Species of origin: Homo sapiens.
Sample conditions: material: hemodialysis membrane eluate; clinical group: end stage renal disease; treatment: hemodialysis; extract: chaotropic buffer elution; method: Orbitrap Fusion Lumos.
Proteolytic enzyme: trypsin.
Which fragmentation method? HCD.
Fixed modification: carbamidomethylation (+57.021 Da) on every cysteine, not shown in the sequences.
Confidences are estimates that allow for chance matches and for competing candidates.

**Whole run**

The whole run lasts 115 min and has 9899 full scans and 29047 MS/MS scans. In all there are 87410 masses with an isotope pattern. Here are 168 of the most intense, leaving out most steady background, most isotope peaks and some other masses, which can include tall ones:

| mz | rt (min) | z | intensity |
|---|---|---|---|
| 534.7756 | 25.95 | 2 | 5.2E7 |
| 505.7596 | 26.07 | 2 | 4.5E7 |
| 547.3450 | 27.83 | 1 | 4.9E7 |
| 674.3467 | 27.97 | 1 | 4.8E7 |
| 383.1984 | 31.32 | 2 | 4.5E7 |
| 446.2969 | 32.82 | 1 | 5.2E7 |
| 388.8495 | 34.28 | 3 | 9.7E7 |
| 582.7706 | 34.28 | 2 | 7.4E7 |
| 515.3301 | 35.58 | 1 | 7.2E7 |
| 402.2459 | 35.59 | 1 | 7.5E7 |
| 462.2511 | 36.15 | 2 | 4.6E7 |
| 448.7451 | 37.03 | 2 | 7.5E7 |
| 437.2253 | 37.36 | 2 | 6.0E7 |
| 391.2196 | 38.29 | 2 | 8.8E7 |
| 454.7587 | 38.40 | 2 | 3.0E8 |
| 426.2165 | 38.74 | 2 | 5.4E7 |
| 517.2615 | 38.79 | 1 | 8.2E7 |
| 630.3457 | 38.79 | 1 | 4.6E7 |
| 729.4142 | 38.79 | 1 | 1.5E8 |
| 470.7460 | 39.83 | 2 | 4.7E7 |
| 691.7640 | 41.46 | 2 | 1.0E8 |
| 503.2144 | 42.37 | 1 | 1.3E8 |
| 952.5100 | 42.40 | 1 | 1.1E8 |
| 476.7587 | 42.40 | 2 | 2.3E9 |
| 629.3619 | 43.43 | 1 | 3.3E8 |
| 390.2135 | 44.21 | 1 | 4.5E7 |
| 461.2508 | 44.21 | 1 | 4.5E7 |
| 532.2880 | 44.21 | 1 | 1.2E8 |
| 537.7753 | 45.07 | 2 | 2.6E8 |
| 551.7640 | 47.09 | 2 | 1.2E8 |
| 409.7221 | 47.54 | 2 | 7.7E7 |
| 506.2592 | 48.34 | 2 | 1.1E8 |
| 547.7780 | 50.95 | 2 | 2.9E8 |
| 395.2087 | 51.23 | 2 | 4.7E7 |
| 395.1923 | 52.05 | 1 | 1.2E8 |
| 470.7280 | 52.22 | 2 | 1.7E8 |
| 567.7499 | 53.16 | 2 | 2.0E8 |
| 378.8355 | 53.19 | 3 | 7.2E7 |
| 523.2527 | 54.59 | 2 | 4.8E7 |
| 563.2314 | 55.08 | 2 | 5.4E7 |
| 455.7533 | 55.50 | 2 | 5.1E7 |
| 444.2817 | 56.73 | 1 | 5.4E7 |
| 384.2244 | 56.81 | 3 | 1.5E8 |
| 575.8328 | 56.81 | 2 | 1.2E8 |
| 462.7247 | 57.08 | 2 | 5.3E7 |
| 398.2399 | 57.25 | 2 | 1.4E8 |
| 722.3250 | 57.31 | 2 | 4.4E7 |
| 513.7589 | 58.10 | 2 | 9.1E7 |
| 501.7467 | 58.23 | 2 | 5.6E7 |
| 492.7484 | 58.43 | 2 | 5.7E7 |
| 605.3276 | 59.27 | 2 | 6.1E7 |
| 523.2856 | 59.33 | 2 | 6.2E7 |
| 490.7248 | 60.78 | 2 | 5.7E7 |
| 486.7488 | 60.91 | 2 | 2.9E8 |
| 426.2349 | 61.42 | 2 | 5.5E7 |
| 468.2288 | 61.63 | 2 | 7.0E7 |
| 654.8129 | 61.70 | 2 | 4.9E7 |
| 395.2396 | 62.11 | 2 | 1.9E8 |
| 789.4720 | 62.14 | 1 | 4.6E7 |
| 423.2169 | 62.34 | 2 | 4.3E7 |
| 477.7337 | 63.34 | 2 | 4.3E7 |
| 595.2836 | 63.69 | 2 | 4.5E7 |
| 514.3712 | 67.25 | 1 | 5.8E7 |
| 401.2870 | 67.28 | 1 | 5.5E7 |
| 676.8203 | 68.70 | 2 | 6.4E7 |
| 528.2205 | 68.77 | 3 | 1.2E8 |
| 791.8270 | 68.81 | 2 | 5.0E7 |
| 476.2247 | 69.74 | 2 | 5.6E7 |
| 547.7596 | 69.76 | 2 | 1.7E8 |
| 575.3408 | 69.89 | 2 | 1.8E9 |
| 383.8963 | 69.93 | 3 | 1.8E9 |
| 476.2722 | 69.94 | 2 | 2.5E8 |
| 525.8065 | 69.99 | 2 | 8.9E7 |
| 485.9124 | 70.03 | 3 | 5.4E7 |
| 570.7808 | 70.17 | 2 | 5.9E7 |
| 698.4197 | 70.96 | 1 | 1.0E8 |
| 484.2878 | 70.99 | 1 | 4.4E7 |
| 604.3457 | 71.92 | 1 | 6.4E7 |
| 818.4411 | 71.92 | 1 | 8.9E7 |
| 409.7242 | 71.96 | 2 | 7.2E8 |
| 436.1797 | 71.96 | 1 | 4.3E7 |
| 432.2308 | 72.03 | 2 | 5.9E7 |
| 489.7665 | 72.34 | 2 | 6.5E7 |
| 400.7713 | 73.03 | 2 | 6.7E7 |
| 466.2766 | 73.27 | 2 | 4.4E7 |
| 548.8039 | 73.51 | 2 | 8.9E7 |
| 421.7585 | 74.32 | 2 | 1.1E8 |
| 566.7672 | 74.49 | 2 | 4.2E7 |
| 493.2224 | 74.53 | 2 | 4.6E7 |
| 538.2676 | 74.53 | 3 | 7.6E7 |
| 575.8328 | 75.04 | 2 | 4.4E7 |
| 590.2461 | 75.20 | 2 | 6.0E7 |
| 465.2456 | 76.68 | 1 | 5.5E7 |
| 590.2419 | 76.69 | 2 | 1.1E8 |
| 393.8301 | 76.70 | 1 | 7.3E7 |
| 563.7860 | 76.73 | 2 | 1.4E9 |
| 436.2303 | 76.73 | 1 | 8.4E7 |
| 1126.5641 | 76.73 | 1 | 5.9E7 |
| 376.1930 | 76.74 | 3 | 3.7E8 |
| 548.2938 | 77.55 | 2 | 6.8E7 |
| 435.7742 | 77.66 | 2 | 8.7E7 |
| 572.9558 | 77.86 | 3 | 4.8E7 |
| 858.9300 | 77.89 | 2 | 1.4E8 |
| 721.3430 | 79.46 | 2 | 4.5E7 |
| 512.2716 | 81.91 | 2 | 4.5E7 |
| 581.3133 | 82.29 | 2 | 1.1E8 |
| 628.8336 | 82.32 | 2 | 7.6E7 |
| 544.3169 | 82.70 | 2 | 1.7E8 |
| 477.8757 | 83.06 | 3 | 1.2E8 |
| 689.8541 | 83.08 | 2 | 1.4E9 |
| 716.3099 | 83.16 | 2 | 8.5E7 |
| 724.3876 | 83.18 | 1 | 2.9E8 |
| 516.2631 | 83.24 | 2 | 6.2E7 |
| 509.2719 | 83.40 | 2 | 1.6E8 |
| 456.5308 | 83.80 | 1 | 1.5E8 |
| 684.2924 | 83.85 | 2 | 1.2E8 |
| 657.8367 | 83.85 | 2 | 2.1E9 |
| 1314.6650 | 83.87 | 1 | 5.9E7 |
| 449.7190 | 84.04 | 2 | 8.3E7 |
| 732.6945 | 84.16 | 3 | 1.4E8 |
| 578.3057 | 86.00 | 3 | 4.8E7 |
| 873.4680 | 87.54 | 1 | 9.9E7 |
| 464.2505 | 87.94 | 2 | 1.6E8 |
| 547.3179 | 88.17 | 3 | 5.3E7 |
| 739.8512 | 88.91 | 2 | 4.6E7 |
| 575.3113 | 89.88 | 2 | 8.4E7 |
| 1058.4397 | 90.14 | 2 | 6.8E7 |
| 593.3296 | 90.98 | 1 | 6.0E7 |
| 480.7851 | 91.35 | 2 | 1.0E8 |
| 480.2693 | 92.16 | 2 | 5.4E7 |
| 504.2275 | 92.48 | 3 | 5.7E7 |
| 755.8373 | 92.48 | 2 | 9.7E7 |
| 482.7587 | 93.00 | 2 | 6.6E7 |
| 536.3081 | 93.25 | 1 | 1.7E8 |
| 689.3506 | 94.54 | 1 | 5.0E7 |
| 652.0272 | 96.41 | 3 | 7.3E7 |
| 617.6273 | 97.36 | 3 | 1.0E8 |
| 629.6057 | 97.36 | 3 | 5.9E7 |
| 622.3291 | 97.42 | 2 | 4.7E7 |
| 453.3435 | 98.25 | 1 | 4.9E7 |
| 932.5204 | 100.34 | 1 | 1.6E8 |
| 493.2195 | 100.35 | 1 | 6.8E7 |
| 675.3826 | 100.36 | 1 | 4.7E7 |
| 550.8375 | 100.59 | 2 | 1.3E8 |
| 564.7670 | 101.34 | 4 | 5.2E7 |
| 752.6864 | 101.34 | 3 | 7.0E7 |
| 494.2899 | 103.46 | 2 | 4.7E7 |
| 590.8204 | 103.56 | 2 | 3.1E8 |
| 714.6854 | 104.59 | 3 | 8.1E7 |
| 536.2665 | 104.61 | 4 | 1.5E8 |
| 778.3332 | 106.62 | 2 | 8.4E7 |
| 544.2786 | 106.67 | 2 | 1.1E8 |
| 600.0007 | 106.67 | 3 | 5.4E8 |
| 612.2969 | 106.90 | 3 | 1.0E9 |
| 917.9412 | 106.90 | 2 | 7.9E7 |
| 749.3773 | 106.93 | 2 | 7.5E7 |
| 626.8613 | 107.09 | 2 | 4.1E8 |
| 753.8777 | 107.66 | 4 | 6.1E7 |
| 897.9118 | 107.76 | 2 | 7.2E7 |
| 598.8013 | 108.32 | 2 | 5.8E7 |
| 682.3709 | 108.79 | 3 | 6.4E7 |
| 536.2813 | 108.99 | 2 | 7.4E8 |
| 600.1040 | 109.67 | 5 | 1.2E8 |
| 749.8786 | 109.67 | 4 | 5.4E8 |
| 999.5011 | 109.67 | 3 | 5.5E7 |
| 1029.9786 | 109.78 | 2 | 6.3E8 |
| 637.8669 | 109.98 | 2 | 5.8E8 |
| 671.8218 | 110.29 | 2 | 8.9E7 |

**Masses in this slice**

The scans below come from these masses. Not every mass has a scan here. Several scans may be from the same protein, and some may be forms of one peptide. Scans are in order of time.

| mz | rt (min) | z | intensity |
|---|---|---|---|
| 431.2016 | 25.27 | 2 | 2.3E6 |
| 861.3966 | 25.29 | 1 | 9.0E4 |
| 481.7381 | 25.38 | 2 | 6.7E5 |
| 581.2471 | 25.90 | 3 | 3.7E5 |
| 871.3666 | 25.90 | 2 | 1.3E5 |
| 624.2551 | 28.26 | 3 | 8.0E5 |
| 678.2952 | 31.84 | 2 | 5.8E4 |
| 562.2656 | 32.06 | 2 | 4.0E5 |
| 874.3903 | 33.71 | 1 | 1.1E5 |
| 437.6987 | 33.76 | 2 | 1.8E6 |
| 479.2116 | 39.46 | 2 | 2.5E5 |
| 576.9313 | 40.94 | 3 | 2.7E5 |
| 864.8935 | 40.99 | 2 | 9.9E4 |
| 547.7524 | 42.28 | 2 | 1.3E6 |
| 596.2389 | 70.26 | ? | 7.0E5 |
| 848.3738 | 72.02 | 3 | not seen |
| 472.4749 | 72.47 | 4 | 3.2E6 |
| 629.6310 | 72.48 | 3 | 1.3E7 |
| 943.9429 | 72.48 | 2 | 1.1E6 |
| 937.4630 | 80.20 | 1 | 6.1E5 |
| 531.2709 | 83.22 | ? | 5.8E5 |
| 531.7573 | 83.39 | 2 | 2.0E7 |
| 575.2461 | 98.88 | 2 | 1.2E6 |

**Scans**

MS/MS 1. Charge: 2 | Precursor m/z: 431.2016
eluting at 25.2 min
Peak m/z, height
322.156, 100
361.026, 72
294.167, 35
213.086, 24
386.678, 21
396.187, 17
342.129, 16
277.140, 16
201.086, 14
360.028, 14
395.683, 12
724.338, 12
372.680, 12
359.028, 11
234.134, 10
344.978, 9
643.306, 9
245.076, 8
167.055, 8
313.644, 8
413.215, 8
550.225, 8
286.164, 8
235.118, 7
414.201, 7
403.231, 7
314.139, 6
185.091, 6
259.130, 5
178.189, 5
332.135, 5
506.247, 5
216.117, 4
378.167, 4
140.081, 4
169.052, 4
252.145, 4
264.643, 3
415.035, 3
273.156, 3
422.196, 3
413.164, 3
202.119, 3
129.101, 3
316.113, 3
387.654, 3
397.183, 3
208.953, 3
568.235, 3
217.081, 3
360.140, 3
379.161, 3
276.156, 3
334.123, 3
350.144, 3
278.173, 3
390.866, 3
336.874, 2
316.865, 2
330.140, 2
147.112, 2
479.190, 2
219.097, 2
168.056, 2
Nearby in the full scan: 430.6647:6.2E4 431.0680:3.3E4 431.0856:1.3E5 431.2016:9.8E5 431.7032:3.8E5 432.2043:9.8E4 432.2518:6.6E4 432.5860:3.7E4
Candidate: HRHPDEA, 0.95
Peak assignments: 185.09 [internal-PD-CO], 201.09 [y2-H2O], 213.09 [internal-PD], 217.08 [internal-DE-CO], 219.10 [y2], 235.12 [internal-HP], 245.08 [internal-DE], 264.64 [b4++], 276.16 [b2-H2O], 277.14 [b2-NH3], 294.17 [b2], 313.64 [b5-NH3++], 316.11 [y3-H2O], 322.16 [b5++], 334.12 [y3], 342.13 [internal-PDE], 350.14 [internal-HPD], 378.17 [b6-NH3++], 386.68 [b6++], 403.23 [a3], 413.16 [y4-H2O], 413.22 [b3-H2O], 414.20 [b3-NH3], 422.20 [prec-H2O++], 479.19 [internal-HPDE], 506.25 [internal-RHPD], 550.23 [y5-H2O], 568.24 [y5], 643.31 [b5], 724.34 [y6]

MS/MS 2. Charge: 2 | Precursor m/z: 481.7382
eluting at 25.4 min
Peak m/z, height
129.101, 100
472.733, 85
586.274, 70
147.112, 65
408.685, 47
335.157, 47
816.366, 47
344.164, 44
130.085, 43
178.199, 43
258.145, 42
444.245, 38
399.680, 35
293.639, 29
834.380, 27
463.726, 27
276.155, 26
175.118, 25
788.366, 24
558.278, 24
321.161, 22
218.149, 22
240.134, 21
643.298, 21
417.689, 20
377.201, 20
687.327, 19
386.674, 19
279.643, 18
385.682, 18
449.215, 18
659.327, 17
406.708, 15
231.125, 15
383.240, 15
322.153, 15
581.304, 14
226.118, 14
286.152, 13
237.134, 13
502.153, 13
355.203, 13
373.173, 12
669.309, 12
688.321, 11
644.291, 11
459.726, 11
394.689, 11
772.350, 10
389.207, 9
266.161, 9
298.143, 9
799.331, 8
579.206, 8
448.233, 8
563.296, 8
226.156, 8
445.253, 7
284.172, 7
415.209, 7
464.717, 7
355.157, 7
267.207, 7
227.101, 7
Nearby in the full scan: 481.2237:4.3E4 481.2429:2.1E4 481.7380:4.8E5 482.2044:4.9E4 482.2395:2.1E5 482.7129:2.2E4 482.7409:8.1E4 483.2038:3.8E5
Candidate: REYHTEK, 0.95
Peak assignments: 129.10 [y1-H2O], 130.09 [y1-NH3], 147.11 [y1], 258.15 [y2-H2O], 276.16 [y2], 286.15 [b2], 293.64 [b4++], 335.16 [b5-H2O++], 344.16 [b5++], 377.20 [y3], 394.69 [y6-H2O++], 399.68 [b6-H2O++], 408.69 [b6++], 449.22 [b3], 472.73 [prec-H2O++], 558.28 [a4], 586.27 [b4], 659.33 [a5], 669.31 [b5-H2O], 687.33 [b5], 788.37 [y6-H2O], 799.33 [b6-NH3], 816.37 [b6]

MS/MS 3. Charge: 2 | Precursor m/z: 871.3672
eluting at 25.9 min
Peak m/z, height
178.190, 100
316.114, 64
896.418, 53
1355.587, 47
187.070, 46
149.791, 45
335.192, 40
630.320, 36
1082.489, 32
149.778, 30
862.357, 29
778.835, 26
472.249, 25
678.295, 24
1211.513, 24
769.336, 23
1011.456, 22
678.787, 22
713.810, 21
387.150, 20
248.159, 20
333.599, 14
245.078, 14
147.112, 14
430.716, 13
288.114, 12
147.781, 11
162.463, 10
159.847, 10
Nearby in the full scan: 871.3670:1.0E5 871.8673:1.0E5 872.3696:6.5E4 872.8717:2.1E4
Candidate: ADEAGSEADHEGTHSTK, 0.99
Peak assignments: 147.11 [y1], 187.07 [b2], 245.08 [internal-DE], 248.16 [y2], 288.11 [a3], 316.11 [b3], 335.19 [y3], 387.15 [b4], 472.25 [y4], 630.32 [y6], 678.30 [y13++], 713.81 [y14++], 769.34 [y15-H2O++], 862.36 [prec-H2O++], 896.42 [y8], 1011.46 [y9], 1082.49 [y10], 1211.51 [y11], 1355.59 [y13]

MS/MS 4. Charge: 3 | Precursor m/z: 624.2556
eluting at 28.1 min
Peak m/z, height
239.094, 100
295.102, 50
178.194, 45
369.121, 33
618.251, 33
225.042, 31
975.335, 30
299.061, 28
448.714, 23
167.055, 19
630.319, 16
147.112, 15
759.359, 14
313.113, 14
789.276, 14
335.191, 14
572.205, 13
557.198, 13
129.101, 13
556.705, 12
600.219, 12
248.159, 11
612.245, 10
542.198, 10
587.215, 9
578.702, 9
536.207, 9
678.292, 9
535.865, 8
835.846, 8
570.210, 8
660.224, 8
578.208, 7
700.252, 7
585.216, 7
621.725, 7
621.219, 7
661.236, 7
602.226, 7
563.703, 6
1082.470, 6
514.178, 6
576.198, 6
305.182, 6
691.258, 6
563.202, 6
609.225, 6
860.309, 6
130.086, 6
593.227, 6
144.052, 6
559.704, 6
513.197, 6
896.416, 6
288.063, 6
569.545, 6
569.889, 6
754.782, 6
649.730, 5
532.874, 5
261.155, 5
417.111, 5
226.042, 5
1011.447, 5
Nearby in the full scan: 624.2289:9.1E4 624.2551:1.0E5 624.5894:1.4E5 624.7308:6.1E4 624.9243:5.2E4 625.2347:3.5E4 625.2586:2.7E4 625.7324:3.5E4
Candidate: M(ox)ADE(-h2o)AGSEADHEGTHSTK, 0.40; M(ox)AD(-h2o)EAGSEADHEGTHSTK, 0.35; M(ox)ADEAGS(-h2o)EADHEGTHSTK, 0.05; other, 0.20
The doubt is over which residue is modified.
Peak assignments, taking the likeliest candidate: 129.10 [y1-H2O], 130.09 [y1-NH3], 147.11 [y1], 248.16 [y2], 335.19 [y3], 448.71 [y8++], 556.71 [b11++], 618.25 [prec-H2O+++], 621.22 [b12++], 621.73 [b12++ iso1], 630.32 [y6], 649.73 [b13++], 660.22 [b7], 678.29 [y13++], 691.26 [b14-H2O++], 700.25 [b14++], 759.36 [y7], 789.28 [b8], 860.31 [b9], 896.42 [y8], 975.34 [b10], 1011.45 [y9], 1082.47 [y10]

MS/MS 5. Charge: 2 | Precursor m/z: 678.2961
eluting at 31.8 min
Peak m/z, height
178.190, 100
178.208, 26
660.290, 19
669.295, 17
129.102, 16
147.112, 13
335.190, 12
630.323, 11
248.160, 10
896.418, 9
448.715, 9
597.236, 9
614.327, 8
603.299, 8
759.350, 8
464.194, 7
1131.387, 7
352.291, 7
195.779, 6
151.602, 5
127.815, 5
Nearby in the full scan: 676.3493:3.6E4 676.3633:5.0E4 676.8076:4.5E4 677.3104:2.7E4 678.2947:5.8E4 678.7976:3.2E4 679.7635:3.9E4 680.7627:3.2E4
Relative to scan 3, the neutral mass is about 386.14 Da lighter. Recurring here: scan 3's y1, y2, y3, y6 and y8.
Candidate: GSEADHEGTHSTK, 0.99
Peak assignments: 129.10 [y1-H2O], 147.11 [y1], 248.16 [y2], 335.19 [y3], 448.72 [y8++], 597.24 [b6], 630.32 [y6], 669.30 [prec-H2O++], 759.35 [y7], 896.42 [y8]

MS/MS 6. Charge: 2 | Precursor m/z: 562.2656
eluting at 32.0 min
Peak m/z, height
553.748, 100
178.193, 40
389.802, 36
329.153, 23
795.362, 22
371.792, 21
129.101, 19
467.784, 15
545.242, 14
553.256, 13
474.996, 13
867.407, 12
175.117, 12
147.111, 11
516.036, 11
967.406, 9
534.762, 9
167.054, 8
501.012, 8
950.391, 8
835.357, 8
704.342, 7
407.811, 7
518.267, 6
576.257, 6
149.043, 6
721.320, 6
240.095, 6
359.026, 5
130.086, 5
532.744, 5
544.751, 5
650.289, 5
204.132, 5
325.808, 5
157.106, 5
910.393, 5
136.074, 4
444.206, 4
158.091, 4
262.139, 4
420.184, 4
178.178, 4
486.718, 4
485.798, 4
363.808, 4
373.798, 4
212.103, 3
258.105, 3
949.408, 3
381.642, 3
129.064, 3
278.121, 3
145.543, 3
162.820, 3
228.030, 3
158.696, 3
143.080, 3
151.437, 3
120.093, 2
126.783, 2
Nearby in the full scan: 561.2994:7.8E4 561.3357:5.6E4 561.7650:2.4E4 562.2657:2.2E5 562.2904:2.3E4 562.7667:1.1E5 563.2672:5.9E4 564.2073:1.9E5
Candidate: RGDFSSANNR, 0.99
Peak assignments: 157.11 [y1-H2O], 158.09 [y1-NH3], 175.12 [y1], 329.15 [b3], 545.24 [b5-H2O], 553.26 [prec-H2O++], 553.75 [prec-NH3++], 650.29 [b6], 721.32 [b7], 795.36 [y7], 835.36 [b8], 910.39 [y8], 949.41 [b9], 950.39 [y9-NH3], 967.41 [y9]

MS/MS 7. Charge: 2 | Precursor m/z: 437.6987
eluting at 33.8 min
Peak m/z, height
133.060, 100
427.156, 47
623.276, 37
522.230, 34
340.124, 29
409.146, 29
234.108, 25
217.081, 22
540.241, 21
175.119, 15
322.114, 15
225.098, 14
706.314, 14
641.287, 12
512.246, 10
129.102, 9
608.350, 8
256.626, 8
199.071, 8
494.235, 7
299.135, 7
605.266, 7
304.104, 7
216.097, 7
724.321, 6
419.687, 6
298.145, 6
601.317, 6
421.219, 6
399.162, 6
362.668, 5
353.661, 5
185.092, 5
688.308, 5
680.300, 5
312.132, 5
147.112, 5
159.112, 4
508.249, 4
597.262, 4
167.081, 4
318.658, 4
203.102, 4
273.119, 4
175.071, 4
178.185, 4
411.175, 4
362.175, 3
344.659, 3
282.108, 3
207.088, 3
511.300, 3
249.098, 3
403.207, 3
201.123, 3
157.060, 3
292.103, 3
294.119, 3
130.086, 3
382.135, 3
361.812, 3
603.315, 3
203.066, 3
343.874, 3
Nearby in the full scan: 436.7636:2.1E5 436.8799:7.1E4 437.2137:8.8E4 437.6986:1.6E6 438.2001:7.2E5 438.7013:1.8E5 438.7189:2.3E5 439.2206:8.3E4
Candidate: DSHSLTTN, 0.99
Peak assignments: 133.06 [y1], 175.07 [a2], 185.09 [internal-TT-H2O], 201.12 [internal-SL], 203.07 [b2], 203.10 [internal-TT], 207.09 [internal-SH-H2O], 216.10 [y2-H2O], 217.08 [y2-NH3], 225.10 [internal-SH], 234.11 [y2], 312.13 [a3], 322.11 [b3-H2O], 340.12 [b3], 362.67 [b7-H2O++], 399.16 [a4], 409.15 [b4-H2O], 427.16 [b4], 512.25 [a5], 522.23 [b5-H2O], 540.24 [b5], 623.28 [b6-H2O], 641.29 [b6], 724.32 [b7-H2O]

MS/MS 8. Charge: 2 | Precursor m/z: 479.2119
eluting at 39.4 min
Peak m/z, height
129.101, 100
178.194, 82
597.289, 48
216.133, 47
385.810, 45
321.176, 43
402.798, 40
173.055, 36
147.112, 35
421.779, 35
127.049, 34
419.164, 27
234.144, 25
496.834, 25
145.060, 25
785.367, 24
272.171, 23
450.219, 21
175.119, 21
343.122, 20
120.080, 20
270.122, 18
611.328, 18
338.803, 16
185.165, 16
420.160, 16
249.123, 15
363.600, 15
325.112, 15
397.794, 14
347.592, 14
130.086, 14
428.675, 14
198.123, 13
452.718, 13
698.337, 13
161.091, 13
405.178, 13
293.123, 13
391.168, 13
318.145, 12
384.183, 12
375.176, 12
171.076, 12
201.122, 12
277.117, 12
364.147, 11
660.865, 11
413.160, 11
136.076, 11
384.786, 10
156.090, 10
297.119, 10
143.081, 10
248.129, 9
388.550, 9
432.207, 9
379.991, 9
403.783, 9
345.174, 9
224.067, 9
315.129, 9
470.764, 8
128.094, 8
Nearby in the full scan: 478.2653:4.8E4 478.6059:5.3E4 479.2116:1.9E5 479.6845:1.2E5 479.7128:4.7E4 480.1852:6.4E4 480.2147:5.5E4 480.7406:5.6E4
Candidate: GDSTFESKS, 0.99
Peak assignments: 120.08 [imm. F], 145.06 [a2], 173.06 [b2], 216.13 [y2-H2O], 234.14 [y2], 321.18 [y3], 343.12 [b4-H2O], 345.17 [internal-ESK], 364.15 [internal-FES], 384.18 [y7-H2O++], 432.21 [y4-H2O], 450.22 [y4], 597.29 [y5], 698.34 [y6], 785.37 [y7]

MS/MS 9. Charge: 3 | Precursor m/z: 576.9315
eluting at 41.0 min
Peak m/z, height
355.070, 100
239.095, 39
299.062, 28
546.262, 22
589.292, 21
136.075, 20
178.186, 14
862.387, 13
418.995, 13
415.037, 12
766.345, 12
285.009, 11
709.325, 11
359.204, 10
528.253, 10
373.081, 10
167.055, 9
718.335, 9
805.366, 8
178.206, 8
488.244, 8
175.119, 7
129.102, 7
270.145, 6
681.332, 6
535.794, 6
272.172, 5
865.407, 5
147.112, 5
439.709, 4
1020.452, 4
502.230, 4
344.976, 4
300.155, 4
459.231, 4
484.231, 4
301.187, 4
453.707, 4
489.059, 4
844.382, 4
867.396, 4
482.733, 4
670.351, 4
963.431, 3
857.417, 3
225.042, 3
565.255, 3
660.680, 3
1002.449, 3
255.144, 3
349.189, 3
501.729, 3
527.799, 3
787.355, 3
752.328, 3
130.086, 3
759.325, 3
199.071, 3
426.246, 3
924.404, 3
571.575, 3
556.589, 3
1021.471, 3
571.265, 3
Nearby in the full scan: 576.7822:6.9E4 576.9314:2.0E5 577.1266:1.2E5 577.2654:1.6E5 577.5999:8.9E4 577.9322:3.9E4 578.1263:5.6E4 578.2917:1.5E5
Candidate: RGGSTSYGTGSETESPR, 0.99
Peak assignments: 136.08 [imm. Y], 175.12 [y1], 255.14 [y2-NH3], 272.17 [y2], 359.20 [y3], 453.71 [b10-H2O++], 459.23 [b5], 488.24 [y4], 501.73 [y10-H2O++], 528.25 [b6-H2O], 546.26 [b6], 589.29 [y5], 681.33 [a7], 709.33 [b7], 718.34 [y6], 766.35 [b8], 787.36 [y7-H2O], 805.37 [y7], 844.38 [y8-H2O], 862.39 [y8], 867.40 [b9], 924.40 [b10], 963.43 [y9], 1002.45 [y10-H2O], 1020.45 [y10]

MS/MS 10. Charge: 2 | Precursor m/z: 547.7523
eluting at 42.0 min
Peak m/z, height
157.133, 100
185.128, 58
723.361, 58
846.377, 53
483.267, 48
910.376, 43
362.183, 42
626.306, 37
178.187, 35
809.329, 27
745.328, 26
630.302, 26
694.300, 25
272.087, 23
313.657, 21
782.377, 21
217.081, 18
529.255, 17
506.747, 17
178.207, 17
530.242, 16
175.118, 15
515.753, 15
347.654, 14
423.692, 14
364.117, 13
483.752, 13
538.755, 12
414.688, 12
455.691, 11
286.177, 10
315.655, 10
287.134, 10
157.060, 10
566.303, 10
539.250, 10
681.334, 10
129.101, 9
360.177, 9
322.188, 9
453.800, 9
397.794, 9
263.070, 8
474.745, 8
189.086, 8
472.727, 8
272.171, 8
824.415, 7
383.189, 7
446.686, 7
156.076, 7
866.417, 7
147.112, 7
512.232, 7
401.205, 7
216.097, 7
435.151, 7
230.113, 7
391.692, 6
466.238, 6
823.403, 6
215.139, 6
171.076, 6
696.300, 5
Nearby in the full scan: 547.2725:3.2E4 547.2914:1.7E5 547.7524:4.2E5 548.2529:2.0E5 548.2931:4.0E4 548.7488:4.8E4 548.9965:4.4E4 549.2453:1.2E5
Candidate: ALTDM(ox)PQM(ox)R, 0.99
Peak assignments: 157.13 [a2], 175.12 [y1], 185.13 [b2], 286.18 [b3], 315.66 [y5-CH4SO++], 347.65 [y5++], 364.12 [internal-TDM(ox)], 383.19 [b4-H2O], 401.21 [b4], 423.69 [y7-CH4SO++], 446.69 [y7-H2O++], 455.69 [y7++], 483.27 [y4-CH4SO], 512.23 [y8++], 515.75 [prec-CH4SO++], 529.26 [y4-H2O], 530.24 [y4-NH3], 630.30 [y5-CH4SO], 694.30 [y5], 745.33 [y6-CH4SO], 809.33 [y6], 846.38 [y7-CH4SO], 910.38 [y7]

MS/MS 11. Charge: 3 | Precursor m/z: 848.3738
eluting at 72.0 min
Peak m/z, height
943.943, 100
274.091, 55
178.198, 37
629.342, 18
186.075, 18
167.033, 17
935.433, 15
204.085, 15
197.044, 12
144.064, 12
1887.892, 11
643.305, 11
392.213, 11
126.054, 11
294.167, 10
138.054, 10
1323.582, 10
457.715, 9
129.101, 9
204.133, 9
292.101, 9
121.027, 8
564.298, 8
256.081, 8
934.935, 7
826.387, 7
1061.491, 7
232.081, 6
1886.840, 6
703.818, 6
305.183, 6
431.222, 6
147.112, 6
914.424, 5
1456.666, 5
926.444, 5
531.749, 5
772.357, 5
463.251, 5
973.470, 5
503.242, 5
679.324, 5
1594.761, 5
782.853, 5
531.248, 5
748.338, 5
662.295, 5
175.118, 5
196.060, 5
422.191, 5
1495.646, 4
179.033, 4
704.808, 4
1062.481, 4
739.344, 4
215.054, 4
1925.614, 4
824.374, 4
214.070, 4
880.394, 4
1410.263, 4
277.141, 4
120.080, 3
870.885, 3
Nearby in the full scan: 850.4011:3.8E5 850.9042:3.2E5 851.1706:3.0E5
Candidate: HRHPDEAAFFDTASTGK with O-linked sugar of composition HexNAc1Hex1NeuAc1 (+656.228 Da) (unlocalised), 0.90
Peak assignments: 120.08 [imm. F], 129.10 [y1-H2O], 138.05 [HexNAc fragment], 144.06 [HexNAc fragment], 147.11 [y1], 186.08 [HexNAc-H2O], 204.09 [HexNAc], 204.13 [y2], 274.09 [NeuAc-H2O], 277.14 [b2-NH3], 292.10 [NeuAc], 294.17 [b2], 305.18 [y3], 392.21 [y4], 422.19 [b7++], 431.22 [b3], 457.72 [b8++], 463.25 [y5], 531.25 [b9++], 531.75 [b9++ iso1], 564.30 [y6], 643.31 [b5], 662.30 [b11++], 679.32 [y7], 703.82 [b12-H2O++], 739.34 [b13-H2O++], 748.34 [b13++], 772.36 [b6], 782.85 [b14-H2O++], 826.39 [y8], 870.89 [b16++], 914.42 [b8], 943.94 [Y0++], 973.47 [y9], 1061.49 [b9], 1323.58 [b11], 1456.67 [y14], 1495.65 [b13]

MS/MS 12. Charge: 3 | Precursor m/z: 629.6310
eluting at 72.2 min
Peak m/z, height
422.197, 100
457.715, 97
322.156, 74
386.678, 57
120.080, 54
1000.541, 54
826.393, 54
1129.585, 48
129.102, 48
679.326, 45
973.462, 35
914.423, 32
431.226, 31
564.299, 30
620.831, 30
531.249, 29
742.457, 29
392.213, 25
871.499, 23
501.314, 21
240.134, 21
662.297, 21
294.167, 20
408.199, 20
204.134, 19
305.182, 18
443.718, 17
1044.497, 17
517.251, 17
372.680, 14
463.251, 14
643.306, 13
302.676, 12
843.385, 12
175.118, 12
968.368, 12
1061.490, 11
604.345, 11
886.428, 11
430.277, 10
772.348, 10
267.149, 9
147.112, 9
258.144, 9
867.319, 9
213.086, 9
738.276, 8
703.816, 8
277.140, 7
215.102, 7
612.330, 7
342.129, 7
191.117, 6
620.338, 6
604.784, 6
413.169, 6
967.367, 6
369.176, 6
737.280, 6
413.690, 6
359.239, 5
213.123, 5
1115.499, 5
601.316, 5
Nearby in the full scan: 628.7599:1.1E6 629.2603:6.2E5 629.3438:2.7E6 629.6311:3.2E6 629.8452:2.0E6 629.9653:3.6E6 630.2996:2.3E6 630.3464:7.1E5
Compared with scan 1, the neutral mass is about 1025.48 Da heavier. Shared peaks include scan 1's b2, b5, b5++ and b6++.
Candidate: HRHPDEAAFFDTASTGK, 0.99
Peak assignments: 120.08 [imm. F], 129.10 [y1-H2O], 147.11 [y1], 204.13 [y2], 213.09 [internal-PD], 277.14 [b2-NH3], 294.17 [b2], 305.18 [y3], 322.16 [b5++], 342.13 [internal-PDE], 386.68 [b6++], 392.21 [y4], 413.17 [internal-PDEA], 422.20 [b7++], 431.23 [b3], 457.72 [b8++], 463.25 [y5], 531.25 [b9++], 564.30 [y6], 604.78 [b10++], 643.31 [b5], 662.30 [b11++], 679.33 [y7], 703.82 [b12-H2O++], 772.35 [b6], 826.39 [y8], 843.39 [b7], 886.43 [a8], 914.42 [b8], 973.46 [y9], 1044.50 [y10], 1061.49 [b9]
Likely also present: KEEELQAALAR (2+, m/z 629.34): 175.12 [y1], 258.14 [b2], 359.24 [y3], 430.28 [y4], 501.31 [y5], 742.46 [y7], 871.50 [y8], 1000.54 [y9], 1129.59 [y10]

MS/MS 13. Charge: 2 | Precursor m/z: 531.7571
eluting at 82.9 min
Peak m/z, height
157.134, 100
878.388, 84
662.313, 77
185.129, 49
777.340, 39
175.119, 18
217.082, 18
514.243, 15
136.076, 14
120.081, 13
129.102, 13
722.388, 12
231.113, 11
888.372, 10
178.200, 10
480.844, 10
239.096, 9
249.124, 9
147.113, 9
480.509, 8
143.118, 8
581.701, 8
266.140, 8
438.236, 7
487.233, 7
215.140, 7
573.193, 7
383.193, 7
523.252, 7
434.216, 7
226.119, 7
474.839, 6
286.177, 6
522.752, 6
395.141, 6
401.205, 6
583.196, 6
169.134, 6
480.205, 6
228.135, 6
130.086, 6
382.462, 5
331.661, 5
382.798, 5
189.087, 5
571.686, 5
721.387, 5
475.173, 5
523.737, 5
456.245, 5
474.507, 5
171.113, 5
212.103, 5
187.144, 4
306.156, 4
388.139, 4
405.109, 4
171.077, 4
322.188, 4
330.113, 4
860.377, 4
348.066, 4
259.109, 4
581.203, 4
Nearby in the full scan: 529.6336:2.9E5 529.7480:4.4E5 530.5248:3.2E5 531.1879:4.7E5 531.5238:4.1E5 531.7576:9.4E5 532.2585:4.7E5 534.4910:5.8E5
Relative to scan 10, this peptide measures about 31.99 Da lighter. Shared peaks include that scan's b2, b3, b4 and y1. Shifted by that mass, divided by the ion's charge: that scan's y5 to 662.31, y5++ to 331.66, y6 to 777.34, y7 to 878.39.
Candidate: ALTDMPQMR, 0.99
Peak assignments: 157.13 [a2], 175.12 [y1], 185.13 [b2], 187.14 [internal-LT-CO], 189.09 [internal-TD-CO], 215.14 [internal-LT], 217.08 [internal-TD], 226.12 [internal-PQ], 266.14 [y4++], 286.18 [b3], 306.16 [y2], 331.66 [y5++], 383.19 [b4-H2O], 401.21 [b4], 434.22 [y3], 487.23 [y8-H2O++], 522.75 [prec-H2O++], 523.25 [prec-H2O++ iso1], 662.31 [y5], 777.34 [y6], 860.38 [y7-H2O], 878.39 [y7]

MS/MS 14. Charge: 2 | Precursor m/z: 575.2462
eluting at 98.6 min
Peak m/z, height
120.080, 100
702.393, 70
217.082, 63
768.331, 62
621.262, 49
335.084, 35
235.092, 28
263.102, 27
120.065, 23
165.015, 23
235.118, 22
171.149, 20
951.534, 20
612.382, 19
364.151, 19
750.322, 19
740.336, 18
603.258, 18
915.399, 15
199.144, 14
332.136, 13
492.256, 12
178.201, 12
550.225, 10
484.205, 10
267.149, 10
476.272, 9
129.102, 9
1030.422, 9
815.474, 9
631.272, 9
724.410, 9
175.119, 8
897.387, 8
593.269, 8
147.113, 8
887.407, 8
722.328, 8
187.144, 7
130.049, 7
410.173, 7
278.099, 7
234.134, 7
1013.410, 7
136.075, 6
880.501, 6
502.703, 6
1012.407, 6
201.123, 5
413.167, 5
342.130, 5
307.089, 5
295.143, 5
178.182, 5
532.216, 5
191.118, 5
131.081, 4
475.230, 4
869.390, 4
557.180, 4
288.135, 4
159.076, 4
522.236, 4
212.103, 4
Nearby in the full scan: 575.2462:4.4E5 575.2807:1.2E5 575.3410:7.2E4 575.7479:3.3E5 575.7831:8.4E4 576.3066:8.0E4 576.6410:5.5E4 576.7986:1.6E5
Candidate: HPDEAAFFDT, 0.99
Peak assignments: 120.07 [y1], 120.08 [imm. F], 217.08 [y2-H2O], 235.09 [y2], 235.12 [b2], 263.10 [internal-FD], 267.15 [internal-FF-CO], 295.14 [internal-FF], 332.14 [b3-H2O], 342.13 [internal-PDE], 364.15 [y3-H2O], 410.17 [internal-FFD], 413.17 [internal-PDEA], 484.21 [internal-PDEAA], 532.22 [b5-H2O], 550.23 [b5], 593.27 [a6], 621.26 [b6], 631.27 [internal-PDEAAF], 740.34 [a7], 750.32 [b7-H2O], 768.33 [b7], 887.41 [a8], 897.39 [b8-H2O], 915.40 [b8], 1030.42 [b9]

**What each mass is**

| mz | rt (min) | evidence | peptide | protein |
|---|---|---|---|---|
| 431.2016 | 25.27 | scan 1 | HRHPDEA | FGA |
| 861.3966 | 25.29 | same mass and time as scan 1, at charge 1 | HRHPDEA | FGA |
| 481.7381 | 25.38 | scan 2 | REYHTEK | FGA |
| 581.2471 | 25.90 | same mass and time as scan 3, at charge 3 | ADEAGSEADHEGTHSTK | FGA |
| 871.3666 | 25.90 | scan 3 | ADEAGSEADHEGTHSTK | FGA |
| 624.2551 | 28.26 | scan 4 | M(ox)ADE(-h2o)AGSEADHEGTHSTK (only a guess) | FGA, if the peptide is right |
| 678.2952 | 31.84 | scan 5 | GSEADHEGTHSTK | FGA |
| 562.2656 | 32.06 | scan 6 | RGDFSSANNR | FGA |
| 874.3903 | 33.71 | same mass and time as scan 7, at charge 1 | DSHSLTTN | FGA |
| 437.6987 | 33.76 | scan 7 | DSHSLTTN | FGA |
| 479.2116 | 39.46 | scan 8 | GDSTFESKS | FGA |
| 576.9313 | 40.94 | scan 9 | RGGSTSYGTGSETESPR | FGA |
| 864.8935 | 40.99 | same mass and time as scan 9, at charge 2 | RGGSTSYGTGSETESPR | FGA |
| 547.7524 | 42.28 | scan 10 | ALTDM(ox)PQM(ox)R | FGA |
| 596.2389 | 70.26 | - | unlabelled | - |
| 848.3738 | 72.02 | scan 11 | HRHPDEAAFFDTASTGK plus O-linked sugar of composition HexNAc1Hex1NeuAc1 (+656.228 Da), site not determined | FGA |
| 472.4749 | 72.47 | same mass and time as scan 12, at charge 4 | HRHPDEAAFFDTASTGK | FGA |
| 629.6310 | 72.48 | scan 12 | HRHPDEAAFFDTASTGK | FGA |
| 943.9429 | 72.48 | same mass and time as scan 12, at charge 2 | HRHPDEAAFFDTASTGK | FGA |
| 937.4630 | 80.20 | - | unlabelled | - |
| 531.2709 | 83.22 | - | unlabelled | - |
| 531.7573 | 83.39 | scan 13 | ALTDMPQMR | FGA |
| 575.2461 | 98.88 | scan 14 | HPDEAAFFDT | FGA |

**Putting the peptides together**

- Scans 1, 2, 3, 5, 6, 7, 8, 9, 10, 11, 12, 13 and 14: 11 peptides of Fibrinogen alpha chain (FGA, P02671). These scans cover residues 101-108, 114-123, 250-258, 271-287, 426-432, 511-527, 592-600 and 604-620 of its 866 residues. Scan 4 may belong here too.